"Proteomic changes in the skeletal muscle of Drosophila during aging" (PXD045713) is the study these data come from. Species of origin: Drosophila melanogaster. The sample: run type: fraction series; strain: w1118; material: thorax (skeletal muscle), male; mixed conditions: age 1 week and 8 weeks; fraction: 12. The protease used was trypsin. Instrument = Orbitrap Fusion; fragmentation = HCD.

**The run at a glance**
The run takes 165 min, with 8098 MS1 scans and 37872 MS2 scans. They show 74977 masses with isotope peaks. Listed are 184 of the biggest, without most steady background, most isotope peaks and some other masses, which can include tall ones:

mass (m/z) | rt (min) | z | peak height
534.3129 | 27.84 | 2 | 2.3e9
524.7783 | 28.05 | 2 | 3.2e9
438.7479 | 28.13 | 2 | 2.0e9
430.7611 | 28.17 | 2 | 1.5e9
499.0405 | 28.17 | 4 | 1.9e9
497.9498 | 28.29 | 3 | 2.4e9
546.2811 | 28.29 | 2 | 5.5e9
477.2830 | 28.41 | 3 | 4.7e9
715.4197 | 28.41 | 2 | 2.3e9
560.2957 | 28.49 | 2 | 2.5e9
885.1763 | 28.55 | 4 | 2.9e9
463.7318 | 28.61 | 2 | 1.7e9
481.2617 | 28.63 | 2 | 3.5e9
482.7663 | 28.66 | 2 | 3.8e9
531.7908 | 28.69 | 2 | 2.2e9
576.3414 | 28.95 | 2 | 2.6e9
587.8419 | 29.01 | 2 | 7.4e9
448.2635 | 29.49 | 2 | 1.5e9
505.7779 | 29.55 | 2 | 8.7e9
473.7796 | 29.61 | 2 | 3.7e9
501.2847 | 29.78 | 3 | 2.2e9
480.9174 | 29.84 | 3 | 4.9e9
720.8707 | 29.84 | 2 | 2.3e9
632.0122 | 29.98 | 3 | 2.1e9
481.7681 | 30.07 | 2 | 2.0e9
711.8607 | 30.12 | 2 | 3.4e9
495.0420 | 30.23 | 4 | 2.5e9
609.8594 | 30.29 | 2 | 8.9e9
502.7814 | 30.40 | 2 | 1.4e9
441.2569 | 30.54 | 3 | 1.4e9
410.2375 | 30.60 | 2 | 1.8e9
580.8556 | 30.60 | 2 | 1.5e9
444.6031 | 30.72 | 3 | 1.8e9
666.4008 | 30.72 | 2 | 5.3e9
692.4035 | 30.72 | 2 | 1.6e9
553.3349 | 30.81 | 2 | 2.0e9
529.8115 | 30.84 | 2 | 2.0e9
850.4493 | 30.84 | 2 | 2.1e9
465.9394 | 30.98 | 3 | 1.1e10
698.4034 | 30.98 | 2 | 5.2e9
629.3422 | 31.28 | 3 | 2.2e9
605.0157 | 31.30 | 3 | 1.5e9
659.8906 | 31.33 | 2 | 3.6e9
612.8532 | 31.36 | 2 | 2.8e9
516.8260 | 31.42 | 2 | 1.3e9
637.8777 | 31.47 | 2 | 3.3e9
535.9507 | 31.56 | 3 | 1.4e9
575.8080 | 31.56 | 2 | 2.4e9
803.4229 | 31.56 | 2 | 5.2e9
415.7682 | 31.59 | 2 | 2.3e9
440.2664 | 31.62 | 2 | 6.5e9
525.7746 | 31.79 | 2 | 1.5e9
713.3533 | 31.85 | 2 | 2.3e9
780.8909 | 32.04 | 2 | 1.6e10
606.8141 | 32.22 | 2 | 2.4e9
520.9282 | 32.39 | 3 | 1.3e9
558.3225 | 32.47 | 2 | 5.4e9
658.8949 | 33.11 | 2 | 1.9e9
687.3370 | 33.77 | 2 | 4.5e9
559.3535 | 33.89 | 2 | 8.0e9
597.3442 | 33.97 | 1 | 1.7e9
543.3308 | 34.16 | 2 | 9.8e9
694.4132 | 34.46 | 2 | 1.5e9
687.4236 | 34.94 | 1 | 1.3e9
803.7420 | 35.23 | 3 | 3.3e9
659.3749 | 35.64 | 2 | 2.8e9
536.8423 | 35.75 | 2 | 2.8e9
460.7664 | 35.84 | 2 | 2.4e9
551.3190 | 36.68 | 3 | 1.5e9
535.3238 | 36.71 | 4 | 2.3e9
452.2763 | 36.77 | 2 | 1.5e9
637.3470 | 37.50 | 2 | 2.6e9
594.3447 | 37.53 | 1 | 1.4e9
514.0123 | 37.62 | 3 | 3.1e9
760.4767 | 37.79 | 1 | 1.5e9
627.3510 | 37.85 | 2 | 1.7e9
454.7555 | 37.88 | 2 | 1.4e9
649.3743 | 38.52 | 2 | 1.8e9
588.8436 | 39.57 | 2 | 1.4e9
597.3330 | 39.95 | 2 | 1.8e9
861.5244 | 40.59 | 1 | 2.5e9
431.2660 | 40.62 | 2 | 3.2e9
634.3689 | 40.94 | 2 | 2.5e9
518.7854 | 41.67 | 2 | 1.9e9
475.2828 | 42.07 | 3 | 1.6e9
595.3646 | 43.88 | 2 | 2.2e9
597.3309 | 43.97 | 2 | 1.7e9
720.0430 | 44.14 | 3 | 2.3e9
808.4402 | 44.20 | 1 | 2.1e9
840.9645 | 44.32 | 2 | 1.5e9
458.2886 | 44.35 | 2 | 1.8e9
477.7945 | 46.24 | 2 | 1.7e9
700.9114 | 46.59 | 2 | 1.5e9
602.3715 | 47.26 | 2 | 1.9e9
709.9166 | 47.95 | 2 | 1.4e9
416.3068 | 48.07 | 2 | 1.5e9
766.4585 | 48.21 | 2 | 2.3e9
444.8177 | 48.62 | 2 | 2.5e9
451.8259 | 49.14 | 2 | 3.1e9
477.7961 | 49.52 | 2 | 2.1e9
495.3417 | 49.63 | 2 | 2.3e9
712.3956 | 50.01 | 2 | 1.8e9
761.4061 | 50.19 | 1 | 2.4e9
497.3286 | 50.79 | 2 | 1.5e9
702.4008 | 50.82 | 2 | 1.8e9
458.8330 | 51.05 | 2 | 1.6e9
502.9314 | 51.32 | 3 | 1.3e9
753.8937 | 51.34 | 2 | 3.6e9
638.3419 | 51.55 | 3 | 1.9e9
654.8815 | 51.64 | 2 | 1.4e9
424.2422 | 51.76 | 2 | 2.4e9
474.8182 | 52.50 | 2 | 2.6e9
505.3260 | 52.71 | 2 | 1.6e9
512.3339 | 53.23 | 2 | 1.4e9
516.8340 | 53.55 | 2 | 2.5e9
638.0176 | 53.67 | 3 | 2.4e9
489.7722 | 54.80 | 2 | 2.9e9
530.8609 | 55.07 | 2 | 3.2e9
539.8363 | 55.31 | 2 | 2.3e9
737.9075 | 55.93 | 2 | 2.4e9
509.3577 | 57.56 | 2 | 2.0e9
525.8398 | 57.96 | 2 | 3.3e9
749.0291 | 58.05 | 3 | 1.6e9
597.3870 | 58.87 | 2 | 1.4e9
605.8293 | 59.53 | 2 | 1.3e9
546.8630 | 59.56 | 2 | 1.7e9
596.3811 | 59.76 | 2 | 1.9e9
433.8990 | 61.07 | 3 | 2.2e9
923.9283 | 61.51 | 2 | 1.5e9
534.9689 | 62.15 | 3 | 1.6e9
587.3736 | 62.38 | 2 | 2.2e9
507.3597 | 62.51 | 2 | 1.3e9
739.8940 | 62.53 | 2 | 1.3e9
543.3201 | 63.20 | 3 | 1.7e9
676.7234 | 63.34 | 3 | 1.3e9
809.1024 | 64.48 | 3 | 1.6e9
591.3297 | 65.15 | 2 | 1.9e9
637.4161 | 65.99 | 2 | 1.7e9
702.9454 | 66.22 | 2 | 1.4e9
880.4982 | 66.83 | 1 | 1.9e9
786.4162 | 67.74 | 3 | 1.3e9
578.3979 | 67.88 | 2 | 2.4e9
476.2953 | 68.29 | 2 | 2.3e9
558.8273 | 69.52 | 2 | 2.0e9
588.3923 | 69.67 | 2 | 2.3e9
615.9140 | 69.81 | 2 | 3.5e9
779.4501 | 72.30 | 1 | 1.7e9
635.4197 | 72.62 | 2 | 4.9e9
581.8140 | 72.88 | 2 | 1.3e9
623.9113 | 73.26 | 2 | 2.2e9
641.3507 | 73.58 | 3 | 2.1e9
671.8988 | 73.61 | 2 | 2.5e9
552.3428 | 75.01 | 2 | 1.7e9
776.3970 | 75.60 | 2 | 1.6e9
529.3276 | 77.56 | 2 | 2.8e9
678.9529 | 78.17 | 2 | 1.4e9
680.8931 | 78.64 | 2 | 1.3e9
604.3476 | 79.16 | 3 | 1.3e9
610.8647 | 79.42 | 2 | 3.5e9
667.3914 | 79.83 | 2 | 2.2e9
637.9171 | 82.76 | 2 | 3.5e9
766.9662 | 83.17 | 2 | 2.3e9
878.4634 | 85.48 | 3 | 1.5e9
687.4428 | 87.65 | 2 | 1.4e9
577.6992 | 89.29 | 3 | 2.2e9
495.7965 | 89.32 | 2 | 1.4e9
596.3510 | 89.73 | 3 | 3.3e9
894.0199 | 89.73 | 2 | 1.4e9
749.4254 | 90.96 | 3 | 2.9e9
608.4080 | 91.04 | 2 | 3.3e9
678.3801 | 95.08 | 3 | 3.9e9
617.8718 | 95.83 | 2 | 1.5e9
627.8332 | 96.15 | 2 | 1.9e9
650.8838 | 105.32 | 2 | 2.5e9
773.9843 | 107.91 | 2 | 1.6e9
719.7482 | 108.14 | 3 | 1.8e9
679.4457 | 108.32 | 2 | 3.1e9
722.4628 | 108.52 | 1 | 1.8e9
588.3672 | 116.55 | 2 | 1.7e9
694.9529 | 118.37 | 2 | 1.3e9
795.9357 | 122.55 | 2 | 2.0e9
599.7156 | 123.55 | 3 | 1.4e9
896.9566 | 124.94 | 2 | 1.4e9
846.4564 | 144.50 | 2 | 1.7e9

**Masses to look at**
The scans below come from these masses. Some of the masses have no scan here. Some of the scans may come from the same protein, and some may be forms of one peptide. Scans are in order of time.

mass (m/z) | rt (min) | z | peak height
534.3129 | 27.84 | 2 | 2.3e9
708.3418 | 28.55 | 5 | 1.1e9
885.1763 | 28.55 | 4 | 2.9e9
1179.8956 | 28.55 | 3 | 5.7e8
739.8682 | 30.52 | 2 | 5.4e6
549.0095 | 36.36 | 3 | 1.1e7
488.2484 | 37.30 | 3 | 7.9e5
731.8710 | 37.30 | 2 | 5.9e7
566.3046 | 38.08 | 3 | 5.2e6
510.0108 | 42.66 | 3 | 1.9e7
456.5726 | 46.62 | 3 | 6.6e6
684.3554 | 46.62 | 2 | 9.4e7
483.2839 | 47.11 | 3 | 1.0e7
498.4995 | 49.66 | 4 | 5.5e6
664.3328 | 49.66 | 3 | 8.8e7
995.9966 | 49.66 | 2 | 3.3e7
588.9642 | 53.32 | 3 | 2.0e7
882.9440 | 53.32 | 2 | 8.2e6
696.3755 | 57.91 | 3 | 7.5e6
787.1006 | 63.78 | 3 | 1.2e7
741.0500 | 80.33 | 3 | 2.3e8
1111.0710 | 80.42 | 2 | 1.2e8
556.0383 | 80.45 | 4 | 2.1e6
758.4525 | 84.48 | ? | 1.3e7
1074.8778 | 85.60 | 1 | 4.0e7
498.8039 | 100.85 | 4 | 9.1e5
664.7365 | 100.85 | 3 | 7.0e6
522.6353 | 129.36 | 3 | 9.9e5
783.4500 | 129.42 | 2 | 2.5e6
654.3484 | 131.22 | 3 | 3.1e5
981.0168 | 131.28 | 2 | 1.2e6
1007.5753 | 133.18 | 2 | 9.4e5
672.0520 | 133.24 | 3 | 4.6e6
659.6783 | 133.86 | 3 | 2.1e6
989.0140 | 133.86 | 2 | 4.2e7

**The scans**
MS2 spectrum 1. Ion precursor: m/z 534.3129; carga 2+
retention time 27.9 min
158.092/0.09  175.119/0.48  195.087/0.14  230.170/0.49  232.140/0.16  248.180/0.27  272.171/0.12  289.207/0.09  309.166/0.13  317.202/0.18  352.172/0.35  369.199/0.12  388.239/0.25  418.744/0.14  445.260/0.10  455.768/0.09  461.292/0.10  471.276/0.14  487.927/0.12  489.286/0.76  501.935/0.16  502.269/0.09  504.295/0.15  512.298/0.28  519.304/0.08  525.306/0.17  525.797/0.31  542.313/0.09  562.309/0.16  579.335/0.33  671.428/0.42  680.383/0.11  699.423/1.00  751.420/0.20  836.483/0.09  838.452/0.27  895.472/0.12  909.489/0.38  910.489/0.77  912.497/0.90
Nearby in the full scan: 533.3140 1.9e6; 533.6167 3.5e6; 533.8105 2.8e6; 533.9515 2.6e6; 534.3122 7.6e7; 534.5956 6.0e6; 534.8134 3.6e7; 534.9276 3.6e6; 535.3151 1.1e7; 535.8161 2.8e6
Assignment: [+229.1629]-SATPIHGR
ID confidence: 99%
Alternatives: none in contention
Explained peaks:
b5 699.423
b3 489.286
whole tag 230.170
y1 175.119
a5 671.428
y3-NH3 352.172
y5 579.335
precursor-NH3 2+ 525.797
b2 388.239
y7 751.420
b1 317.202
precursor-H2O 2+ 525.306
y2 232.140
y5-NH3 562.309
internal HG 195.087
b6 2+ 418.744
b3-H2O 471.276
y3 369.199
y6 680.383
a3 461.292
y1-NH3 158.092
a1 289.207
b6 836.483

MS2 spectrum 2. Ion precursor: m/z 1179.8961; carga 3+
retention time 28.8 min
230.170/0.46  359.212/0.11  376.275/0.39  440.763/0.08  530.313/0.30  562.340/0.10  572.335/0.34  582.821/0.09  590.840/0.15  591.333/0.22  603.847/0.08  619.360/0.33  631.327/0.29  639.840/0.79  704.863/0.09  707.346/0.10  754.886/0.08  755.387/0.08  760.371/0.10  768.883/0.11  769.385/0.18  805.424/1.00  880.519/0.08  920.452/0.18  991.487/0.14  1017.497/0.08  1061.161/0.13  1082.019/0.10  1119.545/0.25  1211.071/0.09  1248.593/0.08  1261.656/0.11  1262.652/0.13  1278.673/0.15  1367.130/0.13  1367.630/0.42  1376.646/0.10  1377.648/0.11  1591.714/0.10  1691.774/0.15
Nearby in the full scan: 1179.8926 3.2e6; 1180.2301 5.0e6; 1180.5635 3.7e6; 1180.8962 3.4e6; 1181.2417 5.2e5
Assignment: [+229.1629]-EGRPPRPSGDEEPAAAGEEGAEGAADGEGGEK[+229.1629]
ID confidence: 90%
Alternatives: none in contention
Explained peaks:
y6 805.424
b10 2+ 639.840
whole tag 230.170
b26 2+ M+1 1367.630
y1 376.275
b3 572.335
y4 619.360
b10-NH3 2+ 631.327
y10 1119.545
b12 2+ M+1 769.385
y7 920.452
b10 1278.673
y8 991.487
b10-NH3 M+1 1262.652
b26 2+ 1367.130
b12 2+ 768.883
b10-NH3 1261.656
y13 M+1 1377.648
b1 359.212
y13 1376.646
b12-NH3 2+ 760.371
y3 562.340
y11 1248.593

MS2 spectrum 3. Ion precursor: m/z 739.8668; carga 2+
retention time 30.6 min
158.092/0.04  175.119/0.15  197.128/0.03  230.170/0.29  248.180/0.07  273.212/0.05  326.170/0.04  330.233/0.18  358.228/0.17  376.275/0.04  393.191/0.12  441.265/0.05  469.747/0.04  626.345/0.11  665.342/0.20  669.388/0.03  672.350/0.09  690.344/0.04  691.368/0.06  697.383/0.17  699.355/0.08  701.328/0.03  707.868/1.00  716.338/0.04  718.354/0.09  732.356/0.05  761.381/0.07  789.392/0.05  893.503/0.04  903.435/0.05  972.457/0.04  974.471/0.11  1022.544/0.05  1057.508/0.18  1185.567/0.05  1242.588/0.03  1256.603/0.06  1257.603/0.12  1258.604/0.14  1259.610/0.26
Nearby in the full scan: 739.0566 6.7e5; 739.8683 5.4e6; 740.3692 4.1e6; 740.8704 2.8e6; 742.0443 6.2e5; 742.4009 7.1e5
Assignment: [+229.1629]-QM[+15.9949]ANAPVESMR
ID confidence: 99%
Alternatives: none in contention
Explained peaks:
precursor-CH4SO 2+ 707.868
whole tag 230.170
a1 330.233
y10-CH4SO 1057.508
b5-CH4SO 697.383
b1 358.228
y1 175.119
y3 393.191
y9 974.471
b4-CH4SO 626.345
y6 718.354
b5 761.381
y8 903.435
b8-CH4SO 1022.544
y7 789.392
b2-CH4SO 441.265
b7-CH4SO 893.503
b4 690.344
internal PVE 326.170
y1-NH3 158.092
y6-NH3 701.328

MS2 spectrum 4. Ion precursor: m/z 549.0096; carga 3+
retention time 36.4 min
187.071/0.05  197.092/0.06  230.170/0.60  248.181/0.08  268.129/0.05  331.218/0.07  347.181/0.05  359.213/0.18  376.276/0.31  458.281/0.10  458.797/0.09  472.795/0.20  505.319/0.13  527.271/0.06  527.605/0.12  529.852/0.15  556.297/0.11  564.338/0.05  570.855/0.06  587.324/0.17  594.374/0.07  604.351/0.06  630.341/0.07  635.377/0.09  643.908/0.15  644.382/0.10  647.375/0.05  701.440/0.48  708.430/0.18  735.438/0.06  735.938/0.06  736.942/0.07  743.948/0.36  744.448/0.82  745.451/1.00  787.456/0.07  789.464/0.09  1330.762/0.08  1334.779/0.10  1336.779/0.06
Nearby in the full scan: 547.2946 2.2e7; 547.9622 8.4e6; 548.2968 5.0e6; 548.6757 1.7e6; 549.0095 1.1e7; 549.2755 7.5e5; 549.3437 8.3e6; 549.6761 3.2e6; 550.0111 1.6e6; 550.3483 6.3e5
Assignment: [+229.1629]-EVEK[+229.1629]PVEK[+229.1629]
ID confidence: 99%
Alternatives: none in contention
Explained peaks:
whole tag 230.170
y4 701.440
y1 376.276
b4 2+ 472.795
b1 359.213
b3 587.324
y5 2+ 529.852
y7 2+ 643.908
y2 505.319
b2 458.281
b7 2+ 635.377
y6 2+ 594.374
a1 331.218
b6 2+ 570.855

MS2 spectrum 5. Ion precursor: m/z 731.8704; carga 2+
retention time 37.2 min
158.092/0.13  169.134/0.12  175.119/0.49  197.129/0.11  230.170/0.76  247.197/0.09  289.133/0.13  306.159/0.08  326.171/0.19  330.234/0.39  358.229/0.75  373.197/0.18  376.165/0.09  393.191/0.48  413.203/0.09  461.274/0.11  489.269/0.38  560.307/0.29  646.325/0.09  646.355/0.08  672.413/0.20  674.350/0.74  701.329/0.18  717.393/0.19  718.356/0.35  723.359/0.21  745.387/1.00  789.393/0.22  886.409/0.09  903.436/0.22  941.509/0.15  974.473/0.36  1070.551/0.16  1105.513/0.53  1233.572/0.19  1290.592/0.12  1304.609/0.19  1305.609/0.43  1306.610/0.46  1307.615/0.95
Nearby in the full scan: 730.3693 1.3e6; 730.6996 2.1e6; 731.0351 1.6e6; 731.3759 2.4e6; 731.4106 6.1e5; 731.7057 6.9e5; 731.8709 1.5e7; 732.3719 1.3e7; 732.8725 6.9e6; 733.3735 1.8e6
Compared with scan 3, the neutral mass is about 15.99 Da lighter. Recurring here: that scan's b1, y1, y3, y6, y7, y8 and y9. Moved by the same mass: scan 3's b4 to 674.350, b5 to 745.387.
Assignment: [+229.1629]-QMANAPVESMR
ID confidence: 99%
Alternatives: none in contention
Explained peaks:
b5 745.387
whole tag 230.170
b1 358.229
b4 674.350
y10 1105.513
y1 175.119
y3 393.191
a1 330.234
b2 489.269
y9 974.473
y6 718.356
b3 560.307
y7 789.393
y8 903.436
precursor-NH3 2+ 723.359
internal PVE 326.171
a5 717.393
y6-NH3 701.329
b8 1070.551
b7 941.509
y2-NH3 289.133
y1-NH3 158.092
internal PV-CO 169.134
a2 461.274
internal PV 197.129
y3-NH3 376.165
internal PVES 413.203
y8-NH3 886.409
a4 646.355
y2 306.159

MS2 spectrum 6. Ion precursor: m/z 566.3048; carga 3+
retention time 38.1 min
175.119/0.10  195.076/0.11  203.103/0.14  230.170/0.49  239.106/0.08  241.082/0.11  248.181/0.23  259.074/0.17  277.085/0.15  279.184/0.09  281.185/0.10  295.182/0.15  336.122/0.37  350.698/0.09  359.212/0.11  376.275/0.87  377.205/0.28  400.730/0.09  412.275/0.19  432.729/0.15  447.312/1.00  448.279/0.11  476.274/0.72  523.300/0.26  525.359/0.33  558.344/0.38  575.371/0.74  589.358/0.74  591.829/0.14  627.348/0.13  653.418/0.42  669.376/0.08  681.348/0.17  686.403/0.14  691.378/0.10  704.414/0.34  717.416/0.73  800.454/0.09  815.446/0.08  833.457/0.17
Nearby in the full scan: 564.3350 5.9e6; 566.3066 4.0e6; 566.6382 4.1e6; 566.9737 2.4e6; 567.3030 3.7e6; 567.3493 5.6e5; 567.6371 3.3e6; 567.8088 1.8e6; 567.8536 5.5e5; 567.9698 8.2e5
Assignment: [+229.1629]-M[+15.9949]VLQM[+15.9949]EEQAK[+229.1629]
ID confidence: 99%
Alternatives: none in contention
Explained peaks:
y2 447.312
y1 376.275
y3 575.371
b3 589.358
b4 717.416
b2 476.274
whole tag 230.170
b4-CH4SO 653.418
y3-NH3 558.344
y4 704.414
b3-CH4SO 525.359
b1 377.205
b2-CH4SO 412.275
internal M[+15.9949]E-H2O 259.074
y5 833.457
internal M[+15.9949]E 277.085
y4-H2O 686.403
a2 448.279
b5-CH4SO 800.454
y5-H2O 815.446

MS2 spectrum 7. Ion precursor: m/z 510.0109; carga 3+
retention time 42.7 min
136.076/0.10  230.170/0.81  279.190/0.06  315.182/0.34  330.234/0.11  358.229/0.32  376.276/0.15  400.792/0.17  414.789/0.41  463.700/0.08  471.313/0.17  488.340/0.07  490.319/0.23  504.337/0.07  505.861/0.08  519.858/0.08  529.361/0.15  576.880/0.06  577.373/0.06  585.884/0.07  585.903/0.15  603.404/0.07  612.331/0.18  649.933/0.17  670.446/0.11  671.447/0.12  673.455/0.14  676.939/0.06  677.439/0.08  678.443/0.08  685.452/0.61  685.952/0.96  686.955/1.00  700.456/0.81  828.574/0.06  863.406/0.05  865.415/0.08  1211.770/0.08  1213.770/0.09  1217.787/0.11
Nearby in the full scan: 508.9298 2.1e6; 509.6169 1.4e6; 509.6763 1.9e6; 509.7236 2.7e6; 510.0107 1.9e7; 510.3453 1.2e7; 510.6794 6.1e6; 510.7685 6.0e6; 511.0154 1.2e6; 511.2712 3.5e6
Assignment: [+229.1629]-AGLK[+229.1629]INPK[+229.1629]
ID confidence: 90%
Alternatives: [+229.1629]-AGLK[+229.1629]IPNK[+229.1629] [5%]
Two adjacent residues could be the other way round.
Explained peaks for the leading candidate:
y4 700.456
whole tag 230.170
b4 2+ 414.789
b2 358.229
b3 471.313
y5 2+ 529.361
y6 2+ 585.903
y1 376.276
a2 330.234
precursor-NH3 3+ 504.337
b7 2+ 576.880
b4 828.574

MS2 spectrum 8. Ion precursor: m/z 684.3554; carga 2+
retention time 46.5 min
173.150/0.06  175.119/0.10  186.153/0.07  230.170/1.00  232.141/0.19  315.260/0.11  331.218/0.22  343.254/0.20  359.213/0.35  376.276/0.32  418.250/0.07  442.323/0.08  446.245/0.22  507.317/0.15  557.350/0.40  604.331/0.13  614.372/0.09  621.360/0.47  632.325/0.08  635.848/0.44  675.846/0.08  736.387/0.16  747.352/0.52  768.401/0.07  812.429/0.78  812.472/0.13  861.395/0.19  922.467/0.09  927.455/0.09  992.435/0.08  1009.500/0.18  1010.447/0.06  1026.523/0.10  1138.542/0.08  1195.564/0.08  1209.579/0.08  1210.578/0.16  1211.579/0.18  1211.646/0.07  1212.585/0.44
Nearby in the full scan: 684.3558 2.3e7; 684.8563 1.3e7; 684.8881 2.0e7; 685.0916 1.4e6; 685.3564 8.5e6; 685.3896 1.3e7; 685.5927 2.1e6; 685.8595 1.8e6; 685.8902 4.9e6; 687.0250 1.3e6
Assignment: [+229.1629]-ESWDNMK[+229.1629]
ID confidence: 99%
Alternatives: none in contention
Explained peaks:
whole tag 230.170
b4 747.352
y3 621.360
b1 359.213
y1 376.276
b2 446.245
a1 331.218
b5 861.395
y6 1009.500
y4 736.387
y2 507.317
a3 604.331
y5 922.467
b3 632.325
b6 992.435
precursor-NH3 2+ 675.846
a2 418.250

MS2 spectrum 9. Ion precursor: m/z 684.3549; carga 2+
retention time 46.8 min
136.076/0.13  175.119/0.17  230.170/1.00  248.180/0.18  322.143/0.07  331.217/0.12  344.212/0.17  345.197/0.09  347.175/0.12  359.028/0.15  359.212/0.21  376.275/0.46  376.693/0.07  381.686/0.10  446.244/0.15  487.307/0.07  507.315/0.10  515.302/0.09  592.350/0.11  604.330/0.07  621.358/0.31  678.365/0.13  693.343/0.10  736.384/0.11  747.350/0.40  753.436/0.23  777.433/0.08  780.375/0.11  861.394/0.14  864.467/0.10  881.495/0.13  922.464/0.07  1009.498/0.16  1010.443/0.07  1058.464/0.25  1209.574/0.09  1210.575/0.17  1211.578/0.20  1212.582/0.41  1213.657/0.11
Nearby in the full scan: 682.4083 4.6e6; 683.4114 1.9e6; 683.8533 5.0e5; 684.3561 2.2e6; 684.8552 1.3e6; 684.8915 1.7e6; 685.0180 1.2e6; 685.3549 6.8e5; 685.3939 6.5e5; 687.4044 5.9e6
Same precursor as scan 8 and at about the same time. Shared peaks include that scan's b4, b5, y1, y2, y3, y4, y5 and y6.
Assignment: [+229.1629]-ESWDNMK[+229.1629]
ID confidence: 99%
Alternatives: none in contention
Explained peaks:
whole tag 230.170
y1 376.275
b4 747.350
y3 621.358
b1 359.212
y6 1009.498
b2 446.244
b5 861.394
a1 331.217
y4 736.384
y2 507.315
a3 604.330
y5 922.464

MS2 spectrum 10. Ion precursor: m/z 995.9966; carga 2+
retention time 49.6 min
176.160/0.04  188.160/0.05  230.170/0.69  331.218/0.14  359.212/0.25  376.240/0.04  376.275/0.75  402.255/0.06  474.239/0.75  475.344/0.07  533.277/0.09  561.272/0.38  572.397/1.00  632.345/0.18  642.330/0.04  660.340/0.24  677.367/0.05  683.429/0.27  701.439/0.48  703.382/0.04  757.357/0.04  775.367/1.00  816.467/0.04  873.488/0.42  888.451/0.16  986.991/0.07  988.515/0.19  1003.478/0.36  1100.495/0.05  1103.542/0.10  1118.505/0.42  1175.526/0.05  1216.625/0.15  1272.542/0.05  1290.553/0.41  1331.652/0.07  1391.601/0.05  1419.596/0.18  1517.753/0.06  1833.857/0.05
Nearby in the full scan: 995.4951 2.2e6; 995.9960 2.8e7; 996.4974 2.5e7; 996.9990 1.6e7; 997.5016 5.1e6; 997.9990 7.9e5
Assignment: [+229.1629]-EDSVDLDDGDEPVK[+229.1629]
ID confidence: 99%
Alternatives: none in contention
Explained peaks:
b5 775.367
y3 572.397
b2 474.239
y1 376.275
whole tag 230.170
y4 701.439
y6 873.488
b8 1118.505
b10 1290.553
b3 561.272
b7 1003.478
y4-H2O 683.429
b1 359.212
b4 660.340
y7 988.515
b11 1419.596
a4 632.345
b6 888.451
y9 1216.625
a1 331.218
y8 1103.542
a3 533.277
y10 1331.652
precursor-H2O 2+ 986.991
y2 475.344
y12 1517.753
b10-H2O 1272.542
a11 1391.601
b9 1175.526
b8-H2O 1100.495
y5 816.467
b5-H2O 757.357
b4-H2O 642.330

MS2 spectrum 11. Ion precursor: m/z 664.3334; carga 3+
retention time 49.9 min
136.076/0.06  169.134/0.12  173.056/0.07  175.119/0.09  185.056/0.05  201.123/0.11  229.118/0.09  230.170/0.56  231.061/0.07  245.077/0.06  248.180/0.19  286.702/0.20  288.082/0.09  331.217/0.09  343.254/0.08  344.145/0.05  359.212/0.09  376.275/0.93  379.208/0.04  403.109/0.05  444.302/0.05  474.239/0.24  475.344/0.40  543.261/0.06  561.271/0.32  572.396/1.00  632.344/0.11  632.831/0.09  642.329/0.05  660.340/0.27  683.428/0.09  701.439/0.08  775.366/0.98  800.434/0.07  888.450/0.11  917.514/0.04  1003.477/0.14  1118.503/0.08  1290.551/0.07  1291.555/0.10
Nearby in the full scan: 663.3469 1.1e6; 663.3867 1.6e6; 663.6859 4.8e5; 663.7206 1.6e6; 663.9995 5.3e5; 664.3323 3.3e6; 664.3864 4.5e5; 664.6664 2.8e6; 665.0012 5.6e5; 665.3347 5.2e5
Same neutral mass as scan 10, in a different charge state and at about the same time. Shared peaks include that scan's b6, b7, b8, b10, y1, y2, y3 and y4.
Assignment: [+229.1629]-EDSVDLDDGDEPVK[+229.1629]
ID confidence: 99%
Alternatives: none in contention
Explained peaks:
y3 572.396
b5 775.366
y1 376.275
whole tag 230.170
y2 475.344
b3 561.271
b4 660.340
b2 474.239
y3 2+ 286.702
b7 1003.477
a4 632.344
internal DL-CO 201.123
b6 888.450
b10 M+1 1291.555
internal DDG 288.082
internal DL 229.118
y4-H2O 683.428
a1 331.217
b1 359.212
b8 1118.503
y4 701.439
internal DD 231.061
b10 1290.551
internal DG 173.056
internal DE 245.077
b3-H2O 543.261
internal DLD 344.145
b4-H2O 642.329
internal DDGD 403.109

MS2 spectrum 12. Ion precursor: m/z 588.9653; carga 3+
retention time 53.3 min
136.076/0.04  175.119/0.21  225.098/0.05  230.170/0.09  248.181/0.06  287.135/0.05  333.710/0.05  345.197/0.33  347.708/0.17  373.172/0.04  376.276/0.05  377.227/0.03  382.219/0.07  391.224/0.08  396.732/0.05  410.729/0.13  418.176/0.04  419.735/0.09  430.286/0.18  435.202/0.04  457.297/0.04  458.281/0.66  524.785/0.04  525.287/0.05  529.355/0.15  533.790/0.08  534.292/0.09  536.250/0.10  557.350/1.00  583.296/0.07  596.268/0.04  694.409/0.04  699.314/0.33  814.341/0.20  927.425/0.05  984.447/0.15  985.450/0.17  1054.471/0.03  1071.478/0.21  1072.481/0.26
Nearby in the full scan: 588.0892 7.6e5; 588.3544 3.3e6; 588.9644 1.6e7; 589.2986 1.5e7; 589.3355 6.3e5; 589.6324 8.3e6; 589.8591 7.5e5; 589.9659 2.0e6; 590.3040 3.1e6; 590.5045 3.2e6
Assignment: [+229.1629]-DIVHSGLDYTMER
ID confidence: 99%
Alternatives: none in contention
Explained peaks:
b3 557.350
b2 458.281
b1 345.197
y5 699.314
y9 M+1 1072.481
y1 175.119
y9 1071.478
y6 814.341
a2 430.286
y8 M+1 985.450
b4 2+ 347.708
y8 984.447
a3 529.355
b6-H2O 2+ 410.729
y4 536.250
b6 2+ 419.735
b8 2+ M+1 534.292
whole tag 230.170
b5 2+ 391.224
b8 2+ 533.790
b5-H2O 2+ 382.219
y7 927.425
b8-H2O 2+ M+1 525.287
internal HS 225.098
y2-NH3 287.135
y3-NH3 418.176
y3 435.202
b8-H2O 2+ 524.785
b4 694.409
Imm-Y 136.076
internal SGLD 373.172

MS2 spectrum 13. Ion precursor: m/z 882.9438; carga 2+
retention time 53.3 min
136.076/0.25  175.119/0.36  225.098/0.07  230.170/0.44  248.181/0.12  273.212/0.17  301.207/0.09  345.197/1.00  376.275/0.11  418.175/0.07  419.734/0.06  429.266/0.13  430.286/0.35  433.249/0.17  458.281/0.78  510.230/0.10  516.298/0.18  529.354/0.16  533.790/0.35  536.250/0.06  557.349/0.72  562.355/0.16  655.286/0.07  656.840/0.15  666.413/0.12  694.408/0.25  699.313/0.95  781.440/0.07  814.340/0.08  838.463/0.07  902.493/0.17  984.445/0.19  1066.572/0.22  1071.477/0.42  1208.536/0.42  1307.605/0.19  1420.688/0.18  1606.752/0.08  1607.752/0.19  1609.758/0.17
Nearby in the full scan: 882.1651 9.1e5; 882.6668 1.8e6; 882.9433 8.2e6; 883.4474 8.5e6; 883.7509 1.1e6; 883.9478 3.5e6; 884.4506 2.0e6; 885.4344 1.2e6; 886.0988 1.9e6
Same neutral mass as scan 12, in a different charge state and at about the same time. The peaks in common include that scan's b6 2+, b8 2+, y1, y4, y5, y6, y8 and y9.
Assignment: [+229.1629]-DIVHSGLDYTMER
ID confidence: 99%
Alternatives: none in contention
Explained peaks:
b1 345.197
y5 699.313
b2 458.281
b3 557.349
whole tag 230.170
y10 1208.536
y9 1071.477
y1 175.119
a2 430.286
b8 2+ 533.790
b4 694.408
Imm-Y 136.076
b8 1066.572
y8 984.445
y11 1307.605
y12 1420.688
a3 529.354
b10-H2O 2+ 656.840
a4 666.413
y6 814.340
b5 781.440
y3-NH3 418.175
internal HS 225.098
b6 838.463
b6 2+ 419.734
y4 536.250

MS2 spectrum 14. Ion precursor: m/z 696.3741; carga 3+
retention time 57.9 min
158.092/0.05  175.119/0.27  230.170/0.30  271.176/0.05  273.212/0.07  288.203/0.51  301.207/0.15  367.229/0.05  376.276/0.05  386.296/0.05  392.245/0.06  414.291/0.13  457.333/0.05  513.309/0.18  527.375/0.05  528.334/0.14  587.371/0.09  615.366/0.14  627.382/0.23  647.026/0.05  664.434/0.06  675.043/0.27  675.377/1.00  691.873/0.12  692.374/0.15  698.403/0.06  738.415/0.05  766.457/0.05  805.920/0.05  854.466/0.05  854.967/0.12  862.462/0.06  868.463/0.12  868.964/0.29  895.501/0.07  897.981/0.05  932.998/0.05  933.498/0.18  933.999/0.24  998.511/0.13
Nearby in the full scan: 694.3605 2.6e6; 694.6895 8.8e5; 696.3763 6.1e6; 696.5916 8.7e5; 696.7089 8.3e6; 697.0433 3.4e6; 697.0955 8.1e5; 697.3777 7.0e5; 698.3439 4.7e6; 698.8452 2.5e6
Assignment: [+229.1629]-ALNSM[+15.9949]GQDLERPLELR
ID confidence: 95%
Alternatives: none in contention
Explained peaks:
y2 288.203
whole tag 230.170
y1 175.119
precursor-CH4SO 3+ 675.043
y5 627.382
y8 2+ 513.309
b1 301.207
b4 615.366
b3 528.334
b8-CH4SO 998.511
b2 414.291
a4 587.371
a1 273.212
y7-NH3 895.501
b5-CH4SO 698.403
y6 2+ 392.245
y6-NH3 766.457
a2 386.296
y1-NH3 158.092
y2-NH3 271.176

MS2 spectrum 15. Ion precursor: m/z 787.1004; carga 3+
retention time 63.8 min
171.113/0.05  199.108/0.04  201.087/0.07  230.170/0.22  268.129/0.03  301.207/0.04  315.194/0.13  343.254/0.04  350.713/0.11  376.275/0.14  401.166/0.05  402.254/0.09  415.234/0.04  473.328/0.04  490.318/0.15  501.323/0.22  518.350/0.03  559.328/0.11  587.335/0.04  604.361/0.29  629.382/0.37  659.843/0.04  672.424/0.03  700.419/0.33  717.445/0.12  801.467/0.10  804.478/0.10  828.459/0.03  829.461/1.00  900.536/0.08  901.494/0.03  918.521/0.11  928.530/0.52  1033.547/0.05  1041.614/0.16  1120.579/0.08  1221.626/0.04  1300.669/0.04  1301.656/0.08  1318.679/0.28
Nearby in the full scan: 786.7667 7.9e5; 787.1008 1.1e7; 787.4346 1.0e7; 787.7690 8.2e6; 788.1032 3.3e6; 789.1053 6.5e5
Assignment: [+229.1629]-ATVQAEVIPTSDNSLNNK[+229.1629]
ID confidence: 99%
Alternatives: none in contention
Explained peaks:
b6 829.461
b7 928.530
b4 629.382
b5 700.419
y3 604.361
y10 1318.679
whole tag 230.170
b3 501.323
b8 1041.614
y2 490.318
y1 376.275
y4 717.445
y4-NH3 2+ 350.713
y6 918.521
y5 804.478
a6 801.467
b2 402.254
y10-NH3 1301.656
y8 1120.579
a7 900.536
internal AE 201.087
internal PTSD 401.166
y7 1033.547
internal PT-CO 171.113
y9 1221.626
y10 2+ 659.843
y3-NH3 587.335
internal PT 199.108
b1 301.207
a3 473.328
y10-H2O 1300.669
y6-NH3 901.494
a5 672.424

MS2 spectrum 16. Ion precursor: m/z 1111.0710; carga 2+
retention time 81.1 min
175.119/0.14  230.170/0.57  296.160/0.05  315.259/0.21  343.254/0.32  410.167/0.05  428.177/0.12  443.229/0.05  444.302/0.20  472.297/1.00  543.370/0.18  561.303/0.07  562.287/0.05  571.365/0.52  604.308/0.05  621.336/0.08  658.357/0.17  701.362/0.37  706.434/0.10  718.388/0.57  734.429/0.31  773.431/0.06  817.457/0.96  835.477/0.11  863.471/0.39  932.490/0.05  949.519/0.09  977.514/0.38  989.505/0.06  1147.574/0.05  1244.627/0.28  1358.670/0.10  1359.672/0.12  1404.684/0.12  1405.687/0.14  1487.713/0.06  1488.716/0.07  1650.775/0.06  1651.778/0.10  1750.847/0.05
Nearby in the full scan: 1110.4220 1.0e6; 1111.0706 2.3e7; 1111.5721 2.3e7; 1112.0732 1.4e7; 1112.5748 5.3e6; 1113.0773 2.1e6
Assignment: [+229.1629]-LEVYENPGTGDVPPTFTR
ID confidence: 99%
Alternatives: none in contention
Explained peaks:
b2 472.297
y7 817.457
y6 718.388
whole tag 230.170
b3 571.365
b5 863.471
b6 977.514
y6-NH3 701.362
b1 343.254
b4 734.429
y12 1244.627
a1 315.259
a2 444.302
a3 543.370
b11 M+1 1405.687
y1 175.119
internal PGTGD 428.177
b11 1404.684
y13 M+1 1359.672
a5 835.477
y15 M+1 1651.778
y13 1358.670
a4 706.434
a6 949.519
y5 621.336
y14 M+1 1488.716
y14 1487.713
y15 1650.775
y9 989.505
internal PPT 296.160
y8 932.490
internal PPTF 443.229
y5-NH3 604.308
y11 1147.574

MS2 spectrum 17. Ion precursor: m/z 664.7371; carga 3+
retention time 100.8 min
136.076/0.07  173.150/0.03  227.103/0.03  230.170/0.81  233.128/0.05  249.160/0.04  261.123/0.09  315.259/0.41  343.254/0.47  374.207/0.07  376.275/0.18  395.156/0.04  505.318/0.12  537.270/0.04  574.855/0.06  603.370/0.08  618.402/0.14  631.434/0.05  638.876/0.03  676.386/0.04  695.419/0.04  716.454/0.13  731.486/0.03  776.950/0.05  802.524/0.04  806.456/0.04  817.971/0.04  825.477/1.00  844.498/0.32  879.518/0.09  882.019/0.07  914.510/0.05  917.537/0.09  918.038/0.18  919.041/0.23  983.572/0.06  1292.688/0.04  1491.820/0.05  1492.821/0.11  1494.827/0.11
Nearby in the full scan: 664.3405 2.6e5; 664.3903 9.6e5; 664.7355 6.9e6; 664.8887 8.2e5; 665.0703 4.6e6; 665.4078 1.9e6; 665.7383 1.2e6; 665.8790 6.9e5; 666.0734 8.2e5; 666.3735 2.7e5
Assignment: [+229.1629]-IPYIYIRPEIEK[+229.1629]
ID confidence: 99%
Alternatives: none in contention
Explained peaks:
y11 2+ 825.477
whole tag 230.170
b1 343.254
a1 315.259
y5 844.498
y1 376.275
y3 618.402
b4 716.454
y2 505.318
internal PY 261.123
b5 879.518
b3 603.370
Imm-Y 136.076
internal PYI 374.207
b7 2+ 574.855
y6-NH3 983.572
y10 2+ 776.950
internal PY-CO 233.128
internal PYIY 537.270
internal PYIYIR 806.456
y9 2+ 695.419
y8 2+ 638.876
internal PE 227.103

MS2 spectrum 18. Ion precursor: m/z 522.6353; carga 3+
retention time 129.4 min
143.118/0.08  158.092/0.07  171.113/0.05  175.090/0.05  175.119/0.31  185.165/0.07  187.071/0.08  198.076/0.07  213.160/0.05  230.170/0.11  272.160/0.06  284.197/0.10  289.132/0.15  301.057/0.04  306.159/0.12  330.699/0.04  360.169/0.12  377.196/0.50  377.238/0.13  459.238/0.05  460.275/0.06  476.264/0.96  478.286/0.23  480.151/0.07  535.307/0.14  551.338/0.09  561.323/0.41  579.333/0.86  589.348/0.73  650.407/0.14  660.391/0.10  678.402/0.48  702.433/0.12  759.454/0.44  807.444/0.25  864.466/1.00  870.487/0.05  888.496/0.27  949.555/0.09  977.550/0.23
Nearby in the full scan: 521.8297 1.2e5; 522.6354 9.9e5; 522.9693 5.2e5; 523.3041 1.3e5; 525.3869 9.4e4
Assignment: [+229.1629]-FTTVEGLLVAMR
ID confidence: 99%
Alternatives: none in contention
Explained peaks:
b6 864.466
y4 476.264
b3 579.333
y5 589.348
y3 377.196
b4 678.402
y7 759.454
b3-H2O 561.323
y1 175.119
y8 888.496
b5 807.444
b2 478.286
b7 977.550
y2-NH3 289.132
a4 650.407
b1 377.238
y6 702.433
y3-NH3 360.169
y2 306.159
whole tag 230.170
b4-H2O 660.391
internal GLL 284.197
a3 551.338
a7 949.555
internal GL-CO 143.118
internal EG 187.071
internal LV-CO 185.165
y1-NH3 158.092
b2-H2O 460.275
internal GL 171.113
internal LV 213.160
y8-H2O 870.487
y4-NH3 459.238

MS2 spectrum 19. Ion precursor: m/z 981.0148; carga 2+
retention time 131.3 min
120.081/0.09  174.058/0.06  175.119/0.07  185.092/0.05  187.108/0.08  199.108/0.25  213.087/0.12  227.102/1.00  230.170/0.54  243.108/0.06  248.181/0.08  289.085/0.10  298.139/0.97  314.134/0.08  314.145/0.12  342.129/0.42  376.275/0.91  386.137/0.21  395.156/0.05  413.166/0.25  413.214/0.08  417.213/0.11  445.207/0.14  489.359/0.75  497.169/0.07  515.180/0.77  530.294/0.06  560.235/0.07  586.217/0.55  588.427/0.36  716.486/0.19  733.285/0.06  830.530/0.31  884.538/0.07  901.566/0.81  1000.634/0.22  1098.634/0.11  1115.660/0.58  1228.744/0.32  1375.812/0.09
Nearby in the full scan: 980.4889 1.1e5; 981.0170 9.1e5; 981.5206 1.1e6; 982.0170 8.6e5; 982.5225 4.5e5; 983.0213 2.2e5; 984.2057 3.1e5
Assignment: [+42.0106]-MDPEAFLDVANQVIK[+229.1629]
ID confidence: 99%
Alternatives: none in contention
Explained peaks:
internal PE 227.102
internal PEA 298.139
y1 376.275
y6 901.566
b4 515.180
y2 489.359
y8 1115.660
b5 586.217
whole tag 230.170
internal DPE 342.129
y3 588.427
y9 1228.744
y5 830.530
internal DPEA 413.166
internal PE-CO 199.108
y7 1000.634
b3 386.137
y4 716.486
internal PEAF 445.207
internal DP 213.087
internal ANQ 314.145
y8-NH3 1098.634
b2 289.085
Imm-F 120.081
y10 1375.812
internal VANQ 413.214
b4-H2O 497.169
y6-NH3 884.538
b1 174.058
internal NQ 243.108
b6 733.285
internal DP-CO 185.092

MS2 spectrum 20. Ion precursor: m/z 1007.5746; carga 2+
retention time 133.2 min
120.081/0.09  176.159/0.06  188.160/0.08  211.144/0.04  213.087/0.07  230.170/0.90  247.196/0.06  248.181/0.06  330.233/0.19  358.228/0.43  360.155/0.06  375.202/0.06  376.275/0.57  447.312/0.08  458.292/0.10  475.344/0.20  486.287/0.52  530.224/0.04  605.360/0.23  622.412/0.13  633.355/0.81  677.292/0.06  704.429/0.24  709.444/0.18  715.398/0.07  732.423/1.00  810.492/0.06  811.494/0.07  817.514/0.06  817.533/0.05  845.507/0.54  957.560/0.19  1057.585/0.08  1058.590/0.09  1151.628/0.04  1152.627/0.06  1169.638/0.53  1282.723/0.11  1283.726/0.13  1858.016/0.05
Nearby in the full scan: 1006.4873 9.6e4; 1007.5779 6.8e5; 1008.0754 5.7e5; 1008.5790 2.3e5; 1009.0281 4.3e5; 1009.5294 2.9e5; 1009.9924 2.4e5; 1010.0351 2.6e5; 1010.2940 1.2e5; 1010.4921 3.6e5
Assignment: [+229.1629]-QQFVIPDFTSFVK[+229.1629]
ID confidence: 99%
Alternatives: none in contention
Explained peaks:
b4 732.423
whole tag 230.170
b3 633.355
y1 376.275
b5 845.507
y8 1169.638
b2 486.287
b1 358.228
a4 704.429
a3 605.360
y2 475.344
y6 957.560
a1 330.233
y4 709.444
y3 622.412
y9 M+1 1283.726
y9 1282.723
a2 458.292
b7 M+1 1058.590
Imm-F 120.081
b7 1057.585
internal PD 213.087
b4-NH3 715.398
a5 817.514
y5 810.492
internal QFV 375.202
internal PDF 360.155
y8-H2O M+1 1152.627
y8-H2O 1151.628
internal IP 211.144

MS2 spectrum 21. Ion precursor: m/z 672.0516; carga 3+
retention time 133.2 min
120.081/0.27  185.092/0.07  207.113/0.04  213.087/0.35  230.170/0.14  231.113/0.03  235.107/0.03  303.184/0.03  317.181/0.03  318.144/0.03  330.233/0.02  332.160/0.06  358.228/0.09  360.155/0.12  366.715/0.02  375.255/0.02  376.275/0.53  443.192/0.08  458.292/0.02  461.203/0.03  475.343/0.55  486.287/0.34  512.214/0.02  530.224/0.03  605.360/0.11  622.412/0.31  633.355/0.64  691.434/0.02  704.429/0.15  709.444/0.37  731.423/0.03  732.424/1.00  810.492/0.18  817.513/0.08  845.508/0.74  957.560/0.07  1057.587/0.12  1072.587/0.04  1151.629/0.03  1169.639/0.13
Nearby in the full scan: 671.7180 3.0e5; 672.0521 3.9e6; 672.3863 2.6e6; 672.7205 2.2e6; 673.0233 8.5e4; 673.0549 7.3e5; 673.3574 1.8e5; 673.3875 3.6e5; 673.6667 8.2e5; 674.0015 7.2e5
Same neutral mass as scan 20, at another charge and at about the same time. Recurring here: scan 20's b7, y1, y2, y3, y4, y5, y6 and y8.
Assignment: [+229.1629]-QQFVIPDFTSFVK[+229.1629]
ID confidence: 99%
Alternatives: none in contention
Explained peaks:
b4 732.424
b5 845.508
b3 633.355
y2 475.343
y1 376.275
y4 709.444
internal PD 213.087
b2 486.287
y3 622.412
Imm-F 120.081
y5 810.492
a4 704.429
whole tag 230.170
y8 1169.639
b7 1057.587
internal PDF 360.155
a3 605.360
b1 358.228
a5 817.513
internal PD-CO 185.092
y6 957.560
y7 1072.587
internal SF-CO 207.113
internal PDFT 461.203
internal SF 235.107
y8-H2O 1151.629
a2 458.292
y4-H2O 691.434
a1 330.233

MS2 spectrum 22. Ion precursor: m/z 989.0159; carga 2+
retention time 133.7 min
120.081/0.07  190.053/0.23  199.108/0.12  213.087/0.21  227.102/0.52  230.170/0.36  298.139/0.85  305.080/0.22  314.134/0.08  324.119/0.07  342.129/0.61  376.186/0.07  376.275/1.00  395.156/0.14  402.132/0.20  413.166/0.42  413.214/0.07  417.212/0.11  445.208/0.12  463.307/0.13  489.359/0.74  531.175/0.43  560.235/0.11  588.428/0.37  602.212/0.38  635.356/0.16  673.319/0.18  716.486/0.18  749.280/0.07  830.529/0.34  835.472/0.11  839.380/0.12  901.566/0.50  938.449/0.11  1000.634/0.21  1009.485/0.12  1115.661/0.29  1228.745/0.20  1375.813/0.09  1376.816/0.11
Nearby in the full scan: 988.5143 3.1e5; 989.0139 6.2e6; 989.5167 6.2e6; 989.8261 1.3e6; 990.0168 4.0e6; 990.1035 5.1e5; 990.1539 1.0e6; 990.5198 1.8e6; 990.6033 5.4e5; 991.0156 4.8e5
Relative to scan 19, this peptide measures about 16.00 Da heavier. Shared peaks include scan 19's y3, y4, y5, y6, y7, y8, y9 and y10. Shifted by that mass: that scan's b2 to 305.080, b3 to 402.132, b4 to 531.175, b5 to 602.212, b6 to 749.280.
Assignment: [+42.0106]-M[+15.9949]DPEAFLDVANQVIK[+229.1629]
ID confidence: 99%
Alternatives: none in contention
Explained peaks:
y1 376.275
internal PEA 298.139
y2 489.359
internal DPE 342.129
internal PE 227.102
y6 901.566
b4 531.175
internal DPEA 413.166
b5 602.212
y3 588.428
whole tag 230.170
y5 830.529
y8 1115.661
b1 190.053
b2 305.080
internal DP 213.087
y7 1000.634
y9 1228.745
b3 402.132
y4 716.486
internal PEAFLD 673.319
internal PE-CO 199.108
internal PEAF 445.208
y10 M+1 1376.816
y10 1375.813
b6 749.280
internal VANQ 413.214
internal DPE-H2O 324.119
Imm-F 120.081
internal FLD 376.186

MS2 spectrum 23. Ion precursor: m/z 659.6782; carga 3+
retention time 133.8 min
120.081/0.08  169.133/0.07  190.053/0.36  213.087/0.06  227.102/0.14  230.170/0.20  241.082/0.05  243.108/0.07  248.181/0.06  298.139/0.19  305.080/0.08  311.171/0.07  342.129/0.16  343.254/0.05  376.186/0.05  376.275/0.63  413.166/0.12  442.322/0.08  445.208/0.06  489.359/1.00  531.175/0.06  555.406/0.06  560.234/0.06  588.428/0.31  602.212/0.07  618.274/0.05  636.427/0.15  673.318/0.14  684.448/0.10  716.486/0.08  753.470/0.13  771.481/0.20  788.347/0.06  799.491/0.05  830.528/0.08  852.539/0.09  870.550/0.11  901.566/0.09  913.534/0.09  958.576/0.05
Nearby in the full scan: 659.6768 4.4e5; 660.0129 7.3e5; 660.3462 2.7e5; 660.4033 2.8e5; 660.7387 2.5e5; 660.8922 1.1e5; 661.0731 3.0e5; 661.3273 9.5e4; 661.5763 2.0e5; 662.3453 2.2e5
The same neutral mass as scan 22, in a different charge state and at about the same time. Shared peaks include that scan's b4, b5, y1, y2, y3, y4, y5 and y6.
Assignment: [+42.0106]-M[+15.9949]DPEAFLDVANQVIK[+229.1629]
ID confidence: 99%
Alternatives: none in contention
Explained peaks:
y2 489.359
y1 376.275
b1 190.053
y3 588.428
whole tag 230.170
internal PEA 298.139
internal DPE 342.129
internal PEAFLD 673.318
internal PE 227.102
internal DPEA 413.166
y6 901.566
Imm-F 120.081
y5 830.528
b2 305.080
y4 716.486
internal NQ 243.108
b5 602.212
internal DP 213.087
b4 531.175
internal PEAF 445.208
b2-CH4SO 241.082
internal FLD 376.186

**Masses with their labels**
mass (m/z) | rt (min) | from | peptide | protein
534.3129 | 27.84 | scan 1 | [+229.1629]-SATPIHGR | Strn-Mlck
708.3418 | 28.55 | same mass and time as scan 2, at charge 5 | [+229.1629]-EGRPPRPSGDEEPAAAGEEGAEGAADGEGGEK[+229.1629] | Strn-Mlck
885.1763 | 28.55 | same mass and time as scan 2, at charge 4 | [+229.1629]-EGRPPRPSGDEEPAAAGEEGAEGAADGEGGEK[+229.1629] | Strn-Mlck
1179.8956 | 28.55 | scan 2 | [+229.1629]-EGRPPRPSGDEEPAAAGEEGAEGAADGEGGEK[+229.1629] | Strn-Mlck
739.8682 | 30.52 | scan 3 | [+229.1629]-QM[+15.9949]ANAPVESMR | OXA1L
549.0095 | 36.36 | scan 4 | [+229.1629]-EVEK[+229.1629]PVEK[+229.1629] | Strn-Mlck
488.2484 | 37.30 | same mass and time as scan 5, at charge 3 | [+229.1629]-QMANAPVESMR | OXA1L
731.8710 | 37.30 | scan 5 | [+229.1629]-QMANAPVESMR | OXA1L
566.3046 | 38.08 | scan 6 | [+229.1629]-M[+15.9949]VLQM[+15.9949]EEQAK[+229.1629] | Strn-Mlck
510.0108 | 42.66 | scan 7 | [+229.1629]-AGLK[+229.1629]INPK[+229.1629] | Gdh
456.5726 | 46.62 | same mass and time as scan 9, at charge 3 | [+229.1629]-ESWDNMK[+229.1629] | OXA1L
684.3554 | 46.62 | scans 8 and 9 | [+229.1629]-ESWDNMK[+229.1629] | OXA1L
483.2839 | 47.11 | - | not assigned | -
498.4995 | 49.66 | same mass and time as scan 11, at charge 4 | [+229.1629]-EDSVDLDDGDEPVK[+229.1629] | Strn-Mlck
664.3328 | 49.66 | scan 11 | [+229.1629]-EDSVDLDDGDEPVK[+229.1629] | Strn-Mlck
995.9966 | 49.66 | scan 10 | [+229.1629]-EDSVDLDDGDEPVK[+229.1629] | Strn-Mlck
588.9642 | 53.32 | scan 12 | [+229.1629]-DIVHSGLDYTMER | Gdh
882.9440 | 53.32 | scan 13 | [+229.1629]-DIVHSGLDYTMER | Gdh
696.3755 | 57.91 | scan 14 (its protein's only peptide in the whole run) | [+229.1629]-ALNSM[+15.9949]GQDLERPLELR | DSG1 of Homo sapiens, a contaminant (rests on one peptide)
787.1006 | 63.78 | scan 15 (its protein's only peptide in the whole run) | [+229.1629]-ATVQAEVIPTSDNSLNNK[+229.1629] | gag (rests on one peptide)
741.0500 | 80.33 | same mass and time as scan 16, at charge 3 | [+229.1629]-LEVYENPGTGDVPPTFTR | Strn-Mlck
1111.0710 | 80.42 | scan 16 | [+229.1629]-LEVYENPGTGDVPPTFTR | Strn-Mlck
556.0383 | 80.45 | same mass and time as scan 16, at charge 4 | [+229.1629]-LEVYENPGTGDVPPTFTR | Strn-Mlck
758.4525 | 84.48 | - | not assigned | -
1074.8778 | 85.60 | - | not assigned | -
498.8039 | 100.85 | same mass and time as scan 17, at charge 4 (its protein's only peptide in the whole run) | [+229.1629]-IPYIYIRPEIEK[+229.1629] | mor (rests on one peptide)
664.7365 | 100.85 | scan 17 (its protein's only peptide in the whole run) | [+229.1629]-IPYIYIRPEIEK[+229.1629] | mor (rests on one peptide)
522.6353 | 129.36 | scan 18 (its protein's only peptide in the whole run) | [+229.1629]-FTTVEGLLVAMR | Zpr1 (rests on one peptide)
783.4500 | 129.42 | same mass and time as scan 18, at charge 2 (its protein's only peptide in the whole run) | [+229.1629]-FTTVEGLLVAMR | Zpr1 (rests on one peptide)
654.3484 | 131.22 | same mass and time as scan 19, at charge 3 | [+42.0106]-MDPEAFLDVANQVIK[+229.1629] | GH25683p (Q9VXG9)
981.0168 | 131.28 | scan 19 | [+42.0106]-MDPEAFLDVANQVIK[+229.1629] | GH25683p (Q9VXG9)
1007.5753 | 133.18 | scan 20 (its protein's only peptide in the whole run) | [+229.1629]-QQFVIPDFTSFVK[+229.1629] | Gls (rests on one peptide)
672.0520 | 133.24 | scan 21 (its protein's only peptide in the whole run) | [+229.1629]-QQFVIPDFTSFVK[+229.1629] | Gls (rests on one peptide)
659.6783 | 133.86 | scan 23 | [+42.0106]-M[+15.9949]DPEAFLDVANQVIK[+229.1629] | GH25683p (Q9VXG9)
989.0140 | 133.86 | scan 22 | [+42.0106]-M[+15.9949]DPEAFLDVANQVIK[+229.1629] | GH25683p (Q9VXG9)

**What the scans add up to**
- Scans 1, 2, 4, 6, 10, 11 and 16: 6 peptides of Stretchin-Mlck, isoform R (Strn-Mlck, A1ZA73). These scans cover residues 48-55, 211-224, 279-288, 1184-1191, 1332-1349 and 1449-1480 of its 1918 residues.
- Scans 3, 5, 8 and 9: 2 peptides of BcDNA.GH02220 (OXA1L, Q9Y171). These scans cover residues 248-258 and 380-386 of its 441 residues.
- Scans 7, 12 and 13: 2 peptides of Glutamate dehydrogenase, mitochondrial (Gdh, P54385). These scans cover residues 175-182 and 509-521 of its 562 residues.